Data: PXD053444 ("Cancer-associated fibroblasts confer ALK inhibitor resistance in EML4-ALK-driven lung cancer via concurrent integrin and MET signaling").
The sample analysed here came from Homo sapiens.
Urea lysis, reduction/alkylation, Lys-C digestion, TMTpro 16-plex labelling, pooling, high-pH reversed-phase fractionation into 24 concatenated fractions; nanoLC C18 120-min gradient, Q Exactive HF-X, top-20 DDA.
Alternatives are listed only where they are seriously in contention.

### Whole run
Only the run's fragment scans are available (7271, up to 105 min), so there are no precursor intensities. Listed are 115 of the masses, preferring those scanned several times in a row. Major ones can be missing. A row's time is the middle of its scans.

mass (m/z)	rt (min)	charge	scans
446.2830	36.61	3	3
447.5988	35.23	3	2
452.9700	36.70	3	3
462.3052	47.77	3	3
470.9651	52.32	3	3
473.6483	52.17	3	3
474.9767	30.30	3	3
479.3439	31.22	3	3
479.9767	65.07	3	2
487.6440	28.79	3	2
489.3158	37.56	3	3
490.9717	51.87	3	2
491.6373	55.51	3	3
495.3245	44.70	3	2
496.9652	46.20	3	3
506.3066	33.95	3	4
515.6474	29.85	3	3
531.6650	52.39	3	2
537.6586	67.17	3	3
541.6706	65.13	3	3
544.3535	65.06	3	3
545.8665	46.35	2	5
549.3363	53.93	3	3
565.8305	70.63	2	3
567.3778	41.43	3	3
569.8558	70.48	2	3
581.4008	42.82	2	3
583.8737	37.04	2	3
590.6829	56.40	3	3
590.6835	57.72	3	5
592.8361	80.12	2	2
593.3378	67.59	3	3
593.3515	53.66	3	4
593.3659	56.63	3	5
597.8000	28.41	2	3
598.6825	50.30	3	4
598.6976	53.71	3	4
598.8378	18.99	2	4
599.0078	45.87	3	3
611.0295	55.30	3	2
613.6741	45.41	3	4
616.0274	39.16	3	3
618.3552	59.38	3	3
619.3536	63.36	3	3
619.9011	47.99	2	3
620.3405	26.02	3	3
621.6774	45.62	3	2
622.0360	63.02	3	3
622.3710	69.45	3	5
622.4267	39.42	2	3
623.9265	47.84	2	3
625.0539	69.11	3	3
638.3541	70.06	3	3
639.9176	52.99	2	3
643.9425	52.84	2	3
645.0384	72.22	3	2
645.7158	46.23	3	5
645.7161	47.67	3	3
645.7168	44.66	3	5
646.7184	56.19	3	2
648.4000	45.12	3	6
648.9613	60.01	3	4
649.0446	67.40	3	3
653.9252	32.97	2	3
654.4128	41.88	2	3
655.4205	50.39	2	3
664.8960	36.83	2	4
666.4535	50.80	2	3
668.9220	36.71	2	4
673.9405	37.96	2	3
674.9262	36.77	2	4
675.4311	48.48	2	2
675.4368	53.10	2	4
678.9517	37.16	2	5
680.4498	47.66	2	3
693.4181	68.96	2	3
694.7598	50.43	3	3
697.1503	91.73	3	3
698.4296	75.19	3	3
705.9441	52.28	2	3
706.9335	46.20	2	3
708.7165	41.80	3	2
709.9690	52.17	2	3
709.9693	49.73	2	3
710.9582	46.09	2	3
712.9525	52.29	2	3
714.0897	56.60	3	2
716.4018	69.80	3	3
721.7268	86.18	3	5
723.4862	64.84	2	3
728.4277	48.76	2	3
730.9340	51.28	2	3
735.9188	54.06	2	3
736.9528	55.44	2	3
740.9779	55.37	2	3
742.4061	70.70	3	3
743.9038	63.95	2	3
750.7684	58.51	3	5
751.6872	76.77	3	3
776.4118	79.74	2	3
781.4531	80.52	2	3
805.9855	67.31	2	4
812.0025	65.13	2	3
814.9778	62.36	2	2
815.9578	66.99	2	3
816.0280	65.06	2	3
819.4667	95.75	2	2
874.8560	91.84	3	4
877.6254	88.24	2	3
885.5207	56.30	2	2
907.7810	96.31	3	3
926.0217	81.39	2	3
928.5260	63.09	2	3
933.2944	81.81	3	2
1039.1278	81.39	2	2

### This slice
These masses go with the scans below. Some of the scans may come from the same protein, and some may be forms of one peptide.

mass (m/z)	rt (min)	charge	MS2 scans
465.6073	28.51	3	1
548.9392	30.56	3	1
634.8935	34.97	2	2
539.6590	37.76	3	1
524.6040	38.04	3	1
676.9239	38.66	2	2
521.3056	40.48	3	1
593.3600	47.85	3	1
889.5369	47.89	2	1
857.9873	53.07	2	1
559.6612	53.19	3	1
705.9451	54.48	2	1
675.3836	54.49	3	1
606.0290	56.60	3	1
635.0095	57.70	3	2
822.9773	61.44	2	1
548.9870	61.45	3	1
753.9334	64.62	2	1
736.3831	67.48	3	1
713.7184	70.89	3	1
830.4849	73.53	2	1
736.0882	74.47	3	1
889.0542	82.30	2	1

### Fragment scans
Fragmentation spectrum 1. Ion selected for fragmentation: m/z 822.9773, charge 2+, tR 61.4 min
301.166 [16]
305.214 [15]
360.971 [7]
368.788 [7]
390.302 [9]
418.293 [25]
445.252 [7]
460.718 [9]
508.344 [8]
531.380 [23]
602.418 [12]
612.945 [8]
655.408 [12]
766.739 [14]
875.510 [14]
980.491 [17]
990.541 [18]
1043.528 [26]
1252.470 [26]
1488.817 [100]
Potential peptides: {"[TMTpro]-LLASADDFGK[TMTpro]": "confident"}
Source protein: Echinoderm microtubule-associated protein-like 2 (EML2, O95834)
Peak annotations: 508.34 y2 +GK[TMTpro], 655.41 y3 +F, 1043.53 y7, 418.29 b1 +[TMTpro]-L, 531.38 b2 +L, 602.42 b3 +A, 875.51 b6 +SAD, 990.54 b7 +D, 390.30 a1, 305.21 tag ion

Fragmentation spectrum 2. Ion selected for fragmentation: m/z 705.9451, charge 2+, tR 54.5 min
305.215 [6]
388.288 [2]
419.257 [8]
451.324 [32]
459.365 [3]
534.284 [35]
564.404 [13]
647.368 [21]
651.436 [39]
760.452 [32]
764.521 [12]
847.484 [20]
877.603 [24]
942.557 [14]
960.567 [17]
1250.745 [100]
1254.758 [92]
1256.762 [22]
Potential peptides: {"[TMTpro]-NDLISIK[TMTpro]": "confident"}
Source protein: Protein NOXP20 (FAM114A1, Q8IWE2)
Peak annotations: 451.32 y1 +K[TMTpro], 564.40 y2 +I, 651.44 y3 +S, 764.52 y4 +I, 877.60 y5 +L, 419.26 b1 +[TMTpro]-N, 534.28 b2 +D, 647.37 b3 +L, 760.45 b4 +I, 847.48 b5 +S, 960.57 b6 +I, 942.56 b6-H2O, 305.22 tag ion

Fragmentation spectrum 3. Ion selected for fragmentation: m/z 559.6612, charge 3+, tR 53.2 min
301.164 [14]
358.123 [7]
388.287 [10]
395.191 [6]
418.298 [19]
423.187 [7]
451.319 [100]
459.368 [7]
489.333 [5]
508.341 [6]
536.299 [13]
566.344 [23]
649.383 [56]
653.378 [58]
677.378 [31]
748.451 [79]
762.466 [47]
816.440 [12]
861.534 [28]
Potential peptides: {"[TMTpro]-GSSLVLYSDK[TMTpro]": "confident"}
Source protein: Sphingosine-1-phosphate lyase 1 (SGPL1, O95470)
Peak annotations: 451.32 y1 +K[TMTpro], 566.34 y2 +D, 653.38 y3 +S, 816.44 y4 +Y, 536.30 b3 +[TMTpro]-GSS, 649.38 b4 +L, 748.45 b5 +V, 861.53 b6 +L

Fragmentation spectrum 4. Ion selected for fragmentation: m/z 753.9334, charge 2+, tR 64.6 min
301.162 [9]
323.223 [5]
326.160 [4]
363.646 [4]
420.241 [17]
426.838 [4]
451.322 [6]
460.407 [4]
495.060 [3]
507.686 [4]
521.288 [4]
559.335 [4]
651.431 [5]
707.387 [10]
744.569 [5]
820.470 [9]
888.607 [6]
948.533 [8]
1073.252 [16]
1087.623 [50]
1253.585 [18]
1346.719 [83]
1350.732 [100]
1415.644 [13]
Potential peptides: {"[TMTpro]-DTSVLQWRVV": "probable"}
Source protein: Echinoderm microtubule-associated protein-like 2 (EML2, O95834)
Peak annotations: 559.34 y4, 1087.62 y9, 420.24 b1 +[TMTpro]-D, 521.29 b2 +T, 707.39 b4 +SV, 820.47 b5 +L, 948.53 b6 +Q

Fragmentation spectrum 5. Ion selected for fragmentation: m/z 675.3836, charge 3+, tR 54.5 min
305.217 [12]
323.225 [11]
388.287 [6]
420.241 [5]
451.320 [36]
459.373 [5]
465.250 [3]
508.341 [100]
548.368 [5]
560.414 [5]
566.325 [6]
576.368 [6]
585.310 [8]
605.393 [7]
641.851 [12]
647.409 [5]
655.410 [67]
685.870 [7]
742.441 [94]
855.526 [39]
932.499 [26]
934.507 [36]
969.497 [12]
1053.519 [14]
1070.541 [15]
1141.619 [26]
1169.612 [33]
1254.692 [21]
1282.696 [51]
Potential peptides: {"[TMTpro]-ERSYETVLSFGK[TMTpro]": "confident"}
Source protein: Receptor expression-enhancing protein 4 (REEP4, Q9H6H4)
Peak annotations: 451.32 y1 +K[TMTpro], 508.34 y2 +G, 655.41 y3 +F, 742.44 y4 +S, 855.53 y5 +L, 969.50 b5, 1070.54 b6 +T, 1169.61 b7 +V, 585.31 b7 2+, 1282.70 b8 +L, 641.85 b8 2+, 1053.52 b6-NH3, 1141.62 a7, 305.22 tag ion

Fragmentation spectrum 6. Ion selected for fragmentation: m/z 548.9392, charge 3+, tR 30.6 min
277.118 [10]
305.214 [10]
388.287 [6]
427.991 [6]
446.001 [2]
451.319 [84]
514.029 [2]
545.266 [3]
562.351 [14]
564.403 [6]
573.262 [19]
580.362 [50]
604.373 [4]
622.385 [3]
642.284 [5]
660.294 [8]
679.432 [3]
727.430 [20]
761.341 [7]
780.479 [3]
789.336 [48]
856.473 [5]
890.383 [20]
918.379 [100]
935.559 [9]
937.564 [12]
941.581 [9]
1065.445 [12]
Potential peptides: {"RGETESEEFEK[TMTpro]": "confident"}
Source protein: Caldesmon (CALD1, Q05682)
Peak annotations: 451.32 y1 +K[TMTpro], 580.36 y2 +E, 727.43 y3 +F, 856.47 y4 +E, 573.26 b5, 660.29 b6 +S, 789.34 b7 +E, 918.38 b8 +E, 1065.45 b9 +F, 562.35 y2-H2O, 642.28 b6-H2O, 545.27 a5, 761.34 a7, 890.38 a8, 277.12 internal EF, 305.21 tag ion

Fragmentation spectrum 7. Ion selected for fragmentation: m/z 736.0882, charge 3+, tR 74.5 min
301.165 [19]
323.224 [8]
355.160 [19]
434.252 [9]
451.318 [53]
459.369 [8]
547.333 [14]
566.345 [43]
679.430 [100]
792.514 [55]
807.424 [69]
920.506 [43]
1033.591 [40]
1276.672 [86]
Potential peptides: {"[TMTpro]-EIMEILNEHLLDK[TMTpro] with an M+1 precursor": "confident"}
Source protein: WASH complex subunit 4 (WASHC4, Q2M389)
Peak annotations: 451.32 y1 +K[TMTpro], 566.35 y2 +D, 679.43 y3 +L, 792.51 y4 +L, 434.25 b1 +[TMTpro]-E, 547.33 b2 +I, 807.42 b4 +ME, 920.51 b5 +I, 1033.59 b6 +L, 1276.67 b8 +NE

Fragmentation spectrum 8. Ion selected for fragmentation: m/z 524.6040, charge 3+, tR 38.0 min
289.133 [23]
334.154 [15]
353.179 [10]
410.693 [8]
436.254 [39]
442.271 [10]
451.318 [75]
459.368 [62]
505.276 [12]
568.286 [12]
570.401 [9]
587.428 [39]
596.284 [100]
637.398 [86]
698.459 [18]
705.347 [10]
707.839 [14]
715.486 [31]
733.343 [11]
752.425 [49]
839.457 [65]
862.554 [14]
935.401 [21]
Potential peptides: {"[TMTpro]-MC[Carbamidomethyl]HSDWK[TMTpro]": "confident"}
Source protein: Collagen alpha-1(I) chain (COL1A1, P02452)
Peak annotations: 451.32 y1 +K[TMTpro], 637.40 y2 +W, 752.43 y3 +D, 839.46 y4 +S, 436.25 b1 +[TMTpro]-M, 596.28 b2 +C[Carbamidomethyl], 733.34 b3 +H, 410.69 b4 2+ +S, 935.40 b5 +D, 568.29 a2, 705.35 a3

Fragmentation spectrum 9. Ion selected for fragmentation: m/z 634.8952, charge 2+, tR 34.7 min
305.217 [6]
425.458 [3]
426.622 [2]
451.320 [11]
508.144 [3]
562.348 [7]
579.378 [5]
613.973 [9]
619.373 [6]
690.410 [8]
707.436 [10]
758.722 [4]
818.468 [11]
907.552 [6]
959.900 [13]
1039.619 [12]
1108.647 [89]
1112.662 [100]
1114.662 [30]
Potential peptides: {"[TMTpro]-GSLGAQK[TMTpro]": "confident"}
Source protein: ADP-ribosylation factor GTPase-activating protein 3 (ARFGAP3, Q9NP61)
Peak annotations: 451.32 y1 +K[TMTpro], 579.38 y2 +Q, 707.44 y4 +GA, 907.55 y6 +SL, 562.35 b3 +[TMTpro]-GSL, 619.37 b4 +G, 690.41 b5 +A, 818.47 b6 +Q, 305.22 tag ion

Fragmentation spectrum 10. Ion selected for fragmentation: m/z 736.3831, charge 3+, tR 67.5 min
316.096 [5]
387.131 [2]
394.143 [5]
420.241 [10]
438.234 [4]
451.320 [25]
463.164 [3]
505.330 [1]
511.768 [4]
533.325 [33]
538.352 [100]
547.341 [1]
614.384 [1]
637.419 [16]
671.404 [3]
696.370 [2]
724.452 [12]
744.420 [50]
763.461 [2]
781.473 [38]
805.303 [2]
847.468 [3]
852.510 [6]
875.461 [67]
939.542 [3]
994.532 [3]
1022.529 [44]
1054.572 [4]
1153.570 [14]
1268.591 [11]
Potential peptides: {"[TMTpro]-DIPNMFMDSAGSVSK[TMTpro]": "confident"}
Source protein: Erlin-2 (ERLIN2, O94905)
Peak annotations: 451.32 y1 +K[TMTpro], 538.35 y2 +S, 637.42 y3 +V, 724.45 y4 +S, 781.47 y5 +G, 852.51 y6 +A, 939.54 y7 +S, 1054.57 y8 +D, 420.24 b1 +[TMTpro]-D, 533.33 b2 +I, 744.42 b4 +PN, 875.46 b5 +M, 1022.53 b6 +F, 1153.57 b7 +M, 1268.59 b8 +D, 763.46 y5-H2O, 505.33 a2, 847.47 a5, 994.53 a6, 394.14 internal FMD

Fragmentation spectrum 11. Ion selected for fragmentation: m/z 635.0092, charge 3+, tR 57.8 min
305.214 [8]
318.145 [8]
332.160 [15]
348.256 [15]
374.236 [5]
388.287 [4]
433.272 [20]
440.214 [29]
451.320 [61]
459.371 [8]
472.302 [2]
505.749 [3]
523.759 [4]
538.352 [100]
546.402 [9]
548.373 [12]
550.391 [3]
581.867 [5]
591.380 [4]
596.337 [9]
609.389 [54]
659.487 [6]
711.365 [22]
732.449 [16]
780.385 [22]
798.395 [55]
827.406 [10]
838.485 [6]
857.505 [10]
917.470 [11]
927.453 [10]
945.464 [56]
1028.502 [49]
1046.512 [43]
Potential peptides: {"[TMTpro]-QYDSFTFTASK[TMTpro]": "confident"}
Source protein: Transmembrane emp24 domain-containing protein 7 (TMED7, Q9Y3B3) (or a close relative)
Peak annotations: 451.32 y1 +K[TMTpro], 538.35 y2 +S, 609.39 y3 +A, 857.51 y5 +FT, 433.27 b1 +[TMTpro]-Q, 596.34 b2 +Y, 711.37 b3 +D, 798.40 b4 +S, 945.46 b5 +F, 1046.51 b6 +T, 591.38 y3-H2O, 780.39 b4-H2O, 927.45 b5-H2O, 1028.50 b6-H2O, 917.47 a5, 305.21 tag ion

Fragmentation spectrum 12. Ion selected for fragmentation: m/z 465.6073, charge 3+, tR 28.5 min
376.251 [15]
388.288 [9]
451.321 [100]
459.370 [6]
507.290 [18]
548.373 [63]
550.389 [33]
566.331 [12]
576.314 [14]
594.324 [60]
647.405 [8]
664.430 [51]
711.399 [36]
Potential peptides: {"[TMTpro]-AMSHNVK[TMTpro]": "confident"}
Source protein: Ribonucleases P/MRP protein subunit POP1 (POP1, Q99575)
Peak annotations: 451.32 y1 +K[TMTpro], 550.39 y2 +V, 664.43 y3 +N, 376.25 b1 +[TMTpro]-A, 507.29 b2 +M, 594.32 b3 +S, 647.41 y3-NH3, 576.31 b3-H2O, 566.33 a3

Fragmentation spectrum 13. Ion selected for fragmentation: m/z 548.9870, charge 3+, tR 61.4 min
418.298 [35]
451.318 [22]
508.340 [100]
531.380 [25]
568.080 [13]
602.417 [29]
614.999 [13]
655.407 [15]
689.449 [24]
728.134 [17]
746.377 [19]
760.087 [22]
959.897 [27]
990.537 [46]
The same neutral mass as scan 1, at another charge and at about the same time. Recurring here: scan 1's b1, b2, b3, b7, y2 and y3.
Potential peptides: {"[TMTpro]-LLASADDFGK[TMTpro]": "confident"}
Source protein: Echinoderm microtubule-associated protein-like 2 (EML2, O95834)
Peak annotations: 451.32 y1 +K[TMTpro], 508.34 y2 +G, 655.41 y3 +F, 418.30 b1 +[TMTpro]-L, 531.38 b2 +L, 602.42 b3 +A, 689.45 b4 +S, 990.54 b7 +ADD

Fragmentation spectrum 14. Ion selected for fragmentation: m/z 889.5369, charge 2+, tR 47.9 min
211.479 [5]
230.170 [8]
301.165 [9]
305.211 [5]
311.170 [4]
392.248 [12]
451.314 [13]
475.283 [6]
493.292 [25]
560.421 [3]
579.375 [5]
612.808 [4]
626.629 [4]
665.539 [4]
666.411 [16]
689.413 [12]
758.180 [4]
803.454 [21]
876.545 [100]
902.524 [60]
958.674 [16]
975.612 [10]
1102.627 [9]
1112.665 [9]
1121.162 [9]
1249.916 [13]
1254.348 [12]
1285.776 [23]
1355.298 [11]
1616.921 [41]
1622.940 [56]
Potential peptides: {"[TMTpro]-STPVNVPISQK[TMTpro]": "confident"}
Source protein: Programmed cell death 6-interacting protein (PDCD6IP, Q8WUM4)
Peak annotations: 451.31 y1 +K[TMTpro], 579.38 y2 +Q, 666.41 y3 +S, 876.55 y5 +PI, 975.61 y6 +V, 1285.78 y9 +PVN, 392.25 b1 +[TMTpro]-S, 493.29 b2 +T, 689.41 b4 +PV, 803.45 b5 +N, 902.52 b6 +V, 1112.67 b8 +PI, 475.28 b2-H2O, 311.17 internal PVN, 305.21 tag ion

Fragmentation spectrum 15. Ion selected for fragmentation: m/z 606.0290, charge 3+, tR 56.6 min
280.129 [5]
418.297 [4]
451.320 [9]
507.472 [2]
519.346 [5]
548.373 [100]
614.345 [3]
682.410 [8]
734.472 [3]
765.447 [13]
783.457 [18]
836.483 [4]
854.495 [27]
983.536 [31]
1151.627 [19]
Potential peptides: {"[TMTpro]-LTYTAEVSVPK[TMTpro]": "confident"}
Source protein: Leukotriene A-4 hydrolase (LTA4H, P09960)
Peak annotations: 451.32 y1 +K[TMTpro], 548.37 y2 +P, 734.47 y4 +SV, 418.30 b1 +[TMTpro]-L, 519.35 b2 +T, 682.41 b3 +Y, 783.46 b4 +T, 854.50 b5 +A, 983.54 b6 +E, 765.45 b4-H2O, 836.48 b5-H2O, 1151.63 b8-H2O

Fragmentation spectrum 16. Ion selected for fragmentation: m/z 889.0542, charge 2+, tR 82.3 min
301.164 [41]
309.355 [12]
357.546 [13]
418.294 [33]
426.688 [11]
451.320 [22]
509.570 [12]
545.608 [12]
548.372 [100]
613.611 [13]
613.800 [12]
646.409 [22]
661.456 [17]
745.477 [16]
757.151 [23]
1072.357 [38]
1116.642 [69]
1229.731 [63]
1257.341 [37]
Potential peptides: {"[TMTpro]-ILDVLEEIPK[TMTpro]": "confident"}
Source protein: NADH dehydrogenase [ubiquinone] 1 alpha subcomplex subunit 5 (NDUFA5, Q16718)
Peak annotations: 451.32 y1 +K[TMTpro], 548.37 y2 +P, 661.46 y3 +I, 418.29 b1 +[TMTpro]-I, 646.41 b3 +LD, 745.48 b4 +V, 1116.64 b7 +LEE, 1229.73 b8 +I

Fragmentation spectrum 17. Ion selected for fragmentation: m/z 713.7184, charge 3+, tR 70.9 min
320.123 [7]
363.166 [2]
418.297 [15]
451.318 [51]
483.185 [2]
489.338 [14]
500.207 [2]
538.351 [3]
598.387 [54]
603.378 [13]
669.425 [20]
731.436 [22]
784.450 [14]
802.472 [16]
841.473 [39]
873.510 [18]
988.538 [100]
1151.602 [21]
Potential peptides: {"[TMTpro]-LANQAADYFGDAFK[TMTpro]": "confident"}
Source protein: Programmed cell death 6-interacting protein (PDCD6IP, Q8WUM4)
Peak annotations: 451.32 y1 +K[TMTpro], 598.39 y2 +F, 669.43 y3 +A, 784.45 y4 +D, 841.47 y5 +G, 418.30 b1 +[TMTpro]-L, 489.34 b2 +A, 603.38 b3 +N, 731.44 b4 +Q, 802.47 b5 +A, 873.51 b6 +A, 988.54 b7 +D, 1151.60 b8 +Y, 320.12 internal FGD, 483.19 internal DYFG

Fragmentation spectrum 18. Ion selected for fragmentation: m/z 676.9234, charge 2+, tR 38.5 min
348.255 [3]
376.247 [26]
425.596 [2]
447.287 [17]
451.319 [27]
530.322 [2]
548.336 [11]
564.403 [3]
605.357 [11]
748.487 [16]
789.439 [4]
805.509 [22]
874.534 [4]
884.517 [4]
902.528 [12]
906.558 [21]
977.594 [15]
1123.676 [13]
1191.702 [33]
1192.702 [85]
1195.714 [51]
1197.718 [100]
Potential peptides: {"[TMTpro]-AAVAGLDK[TMTpro]": "unlikely", "[TMTpro]-AANLDLK[TMTpro]": "unlikely", "[TMTpro]-AAEVLNK[TMTpro]": "unlikely"}
More than one sequence is compatible with the scan.
Peak annotations (top candidate): 451.32 y1 +K[TMTpro], 906.56 y6, 977.59 y7 +A, 376.25 b1 +[TMTpro]-A, 447.29 b2 +A, 902.53 b7, 548.34 y2-H2O, 884.52 b7-H2O, 348.26 a1, 874.53 a7

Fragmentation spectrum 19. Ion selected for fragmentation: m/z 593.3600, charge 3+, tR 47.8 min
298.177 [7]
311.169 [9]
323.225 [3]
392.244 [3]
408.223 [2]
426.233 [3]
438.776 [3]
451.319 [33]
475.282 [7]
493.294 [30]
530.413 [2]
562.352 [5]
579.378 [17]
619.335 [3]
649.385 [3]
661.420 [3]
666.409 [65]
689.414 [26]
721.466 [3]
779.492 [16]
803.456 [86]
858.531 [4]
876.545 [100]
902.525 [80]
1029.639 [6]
Same neutral mass as scan 14, in a different charge state and at about the same time. Recurring here: that scan's b2, b4, b5, b6, y1, y2, y3 and y5.
Potential peptides: {"[TMTpro]-STPVNVPISQK[TMTpro]": "confident"}
Source protein: Programmed cell death 6-interacting protein (PDCD6IP, Q8WUM4)
Peak annotations: 451.32 y1 +K[TMTpro], 579.38 y2 +Q, 666.41 y3 +S, 779.49 y4 +I, 876.55 y5 +P, 438.78 y5 2+, 392.24 b1 +[TMTpro]-S, 493.29 b2 +T, 689.41 b4 +PV, 803.46 b5 +N, 902.53 b6 +V, 649.39 y3-NH3, 858.53 y5-H2O, 475.28 b2-H2O, 562.35 a3, 661.42 a4, 298.18 internal TPV, 311.17 internal PVN, 426.23 internal PISQ

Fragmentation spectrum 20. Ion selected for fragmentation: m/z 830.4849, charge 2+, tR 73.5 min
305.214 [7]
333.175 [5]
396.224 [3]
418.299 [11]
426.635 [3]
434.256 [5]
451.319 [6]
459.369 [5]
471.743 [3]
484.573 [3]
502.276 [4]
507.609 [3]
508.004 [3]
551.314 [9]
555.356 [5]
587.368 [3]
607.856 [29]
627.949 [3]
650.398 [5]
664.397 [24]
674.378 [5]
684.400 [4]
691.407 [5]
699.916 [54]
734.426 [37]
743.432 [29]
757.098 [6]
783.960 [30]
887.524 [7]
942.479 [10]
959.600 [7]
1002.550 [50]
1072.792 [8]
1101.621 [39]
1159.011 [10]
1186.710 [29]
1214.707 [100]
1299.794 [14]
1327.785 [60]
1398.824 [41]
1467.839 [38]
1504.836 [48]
Potential peptides: {"[TMTpro]-ERTPVDVILASVG": "confident"}
Source protein: Coatomer subunit gamma-2 (COPG2, Q9UBF2)
Peak annotations: 333.18 y4, 434.26 b1 +[TMTpro]-E, 691.41 b3 +RT, 887.52 b5 +PV, 1002.55 b6 +D, 1101.62 b7 +V, 551.31 b7 2+, 1214.71 b8 +I, 607.86 b8 2+, 1327.79 b9 +L, 664.40 b9 2+, 1398.82 b10 +A, 699.92 b10 2+, 743.43 b11 2+ +S, 674.38 b3-NH3, 1467.84 b11-H2O, 734.43 b11-H2O 2+, 783.96 b12-H2O 2+, 1186.71 a8, 1299.79 a9, 305.21 tag ion

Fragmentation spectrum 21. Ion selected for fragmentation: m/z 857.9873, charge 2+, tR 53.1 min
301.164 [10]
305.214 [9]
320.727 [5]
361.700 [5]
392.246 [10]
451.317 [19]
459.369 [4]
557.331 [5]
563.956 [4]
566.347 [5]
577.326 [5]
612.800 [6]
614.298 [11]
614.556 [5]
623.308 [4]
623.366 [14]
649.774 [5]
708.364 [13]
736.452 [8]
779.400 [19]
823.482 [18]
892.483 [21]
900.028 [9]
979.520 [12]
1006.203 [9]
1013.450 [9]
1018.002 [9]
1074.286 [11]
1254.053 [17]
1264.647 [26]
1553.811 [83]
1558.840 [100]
Potential peptides: {"[TMTpro]-SQGMALSLGDK[TMTpro]": "confident"}
Source protein: Coatomer subunit beta (COPB1, P53618)
Peak annotations: 451.32 y1 +K[TMTpro], 566.35 y2 +D, 623.37 y3 +G, 736.45 y4 +L, 823.48 y5 +S, 392.25 b1 +[TMTpro]-S, 577.33 b3 +QG, 708.36 b4 +M, 779.40 b5 +A, 892.48 b6 +L, 979.52 b7 +S, 1264.65 b10 +LGD, 305.21 tag ion

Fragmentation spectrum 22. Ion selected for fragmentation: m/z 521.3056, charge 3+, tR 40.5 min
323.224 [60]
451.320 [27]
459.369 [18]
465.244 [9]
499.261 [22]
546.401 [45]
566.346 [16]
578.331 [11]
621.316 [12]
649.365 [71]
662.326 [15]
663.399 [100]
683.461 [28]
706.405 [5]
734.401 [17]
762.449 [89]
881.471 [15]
Potential peptides: {"[TMTpro]-C[Carbamidomethyl]LAIHPDK[TMTpro]": "confident"}
Source protein: Echinoderm microtubule-associated protein-like 4 (EML4, Q9HC35)
Peak annotations: 451.32 y1 +K[TMTpro], 566.35 y2 +D, 663.40 y3 +P, 465.24 b1 +[TMTpro]-C[Carbamidomethyl], 578.33 b2 +L, 649.37 b3 +A, 762.45 b4 +I

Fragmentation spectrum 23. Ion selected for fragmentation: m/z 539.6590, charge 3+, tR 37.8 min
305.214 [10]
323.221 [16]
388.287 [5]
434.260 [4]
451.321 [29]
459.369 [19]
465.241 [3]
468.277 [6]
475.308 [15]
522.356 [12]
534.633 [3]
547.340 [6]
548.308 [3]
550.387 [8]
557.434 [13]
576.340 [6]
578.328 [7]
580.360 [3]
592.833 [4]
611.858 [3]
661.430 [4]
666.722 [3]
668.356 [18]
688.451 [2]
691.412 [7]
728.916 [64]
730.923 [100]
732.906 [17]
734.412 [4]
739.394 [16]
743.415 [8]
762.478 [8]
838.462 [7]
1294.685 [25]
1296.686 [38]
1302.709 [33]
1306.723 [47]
Potential peptides: {"[TMTpro]-YAEAVTRAK[TMTpro]": "probable"}
Source protein: Phosphoglycerate kinase 1 (PGK1, P00558)
Peak annotations: 451.32 y1 +K[TMTpro], 522.36 y2 +A, 475.31 y6 2+, 468.28 b1 +[TMTpro]-Y, 668.36 b3 +AE, 739.39 b4 +A, 838.46 b5 +V, 548.31 b7 2+ +TR, 661.43 y3-NH3, 762.48 y4-NH3, 305.21 tag ion

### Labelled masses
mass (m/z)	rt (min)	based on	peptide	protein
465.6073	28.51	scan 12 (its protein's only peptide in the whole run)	[TMTpro]-AMSHNVK[TMTpro]	POP1 (rests on one peptide)
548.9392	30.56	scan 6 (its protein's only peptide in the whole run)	RGETESEEFEK[TMTpro]	CALD1 (rests on one peptide)
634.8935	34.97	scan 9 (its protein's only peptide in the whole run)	[TMTpro]-GSLGAQK[TMTpro]	ARFGAP3 (rests on one peptide)
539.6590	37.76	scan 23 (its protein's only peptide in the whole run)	[TMTpro]-YAEAVTRAK[TMTpro]	PGK1 (rests on one peptide)
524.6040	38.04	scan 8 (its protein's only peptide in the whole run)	[TMTpro]-MC[Carbamidomethyl]HSDWK[TMTpro]	COL1A1 (rests on one peptide)
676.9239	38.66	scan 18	[TMTpro]-AAVAGLDK[TMTpro] (only a guess)	-
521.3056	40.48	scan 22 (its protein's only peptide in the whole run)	[TMTpro]-C[Carbamidomethyl]LAIHPDK[TMTpro]	EML4 (rests on one peptide)
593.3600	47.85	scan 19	[TMTpro]-STPVNVPISQK[TMTpro]	PDCD6IP
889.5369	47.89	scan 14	[TMTpro]-STPVNVPISQK[TMTpro]	PDCD6IP
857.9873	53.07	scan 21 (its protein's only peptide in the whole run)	[TMTpro]-SQGMALSLGDK[TMTpro]	COPB1 (rests on one peptide)
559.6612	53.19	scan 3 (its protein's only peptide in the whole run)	[TMTpro]-GSSLVLYSDK[TMTpro]	SGPL1 (rests on one peptide)
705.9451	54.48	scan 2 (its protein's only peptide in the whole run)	[TMTpro]-NDLISIK[TMTpro]	FAM114A1 (rests on one peptide)
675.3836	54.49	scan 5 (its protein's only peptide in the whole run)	[TMTpro]-ERSYETVLSFGK[TMTpro]	REEP4 (rests on one peptide)
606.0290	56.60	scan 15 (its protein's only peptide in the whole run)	[TMTpro]-LTYTAEVSVPK[TMTpro]	LTA4H (rests on one peptide)
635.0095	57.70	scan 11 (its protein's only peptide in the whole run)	[TMTpro]-QYDSFTFTASK[TMTpro]	TMED7 (or a close relative) (rests on one peptide)
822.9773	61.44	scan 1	[TMTpro]-LLASADDFGK[TMTpro]	EML2
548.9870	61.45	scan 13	[TMTpro]-LLASADDFGK[TMTpro]	EML2
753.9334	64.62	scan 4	[TMTpro]-DTSVLQWRVV	EML2
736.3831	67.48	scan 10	[TMTpro]-DIPNMFMDSAGSVSK[TMTpro]	ERLIN2
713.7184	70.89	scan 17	[TMTpro]-LANQAADYFGDAFK[TMTpro]	PDCD6IP
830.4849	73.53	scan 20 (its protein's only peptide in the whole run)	[TMTpro]-ERTPVDVILASVG	COPG2 (rests on one peptide)
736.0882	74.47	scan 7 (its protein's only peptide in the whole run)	[TMTpro]-EIMEILNEHLLDK[TMTpro] with an M+1 precursor	WASHC4 (rests on one peptide)
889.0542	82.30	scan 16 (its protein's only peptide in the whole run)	[TMTpro]-ILDVLEEIPK[TMTpro]	NDUFA5 (rests on one peptide)

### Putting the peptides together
- Scans 1, 4 and 13: 2 peptides of Echinoderm microtubule-associated protein-like 2 (EML2, O95834). These scans cover residues 587-596 and 640-649 of its 649 residues.
- Scans 14, 17 and 19: 2 peptides of Programmed cell death 6-interacting protein (PDCD6IP, Q8WUM4). These scans cover residues 216-229 and 340-350 of its 868 residues.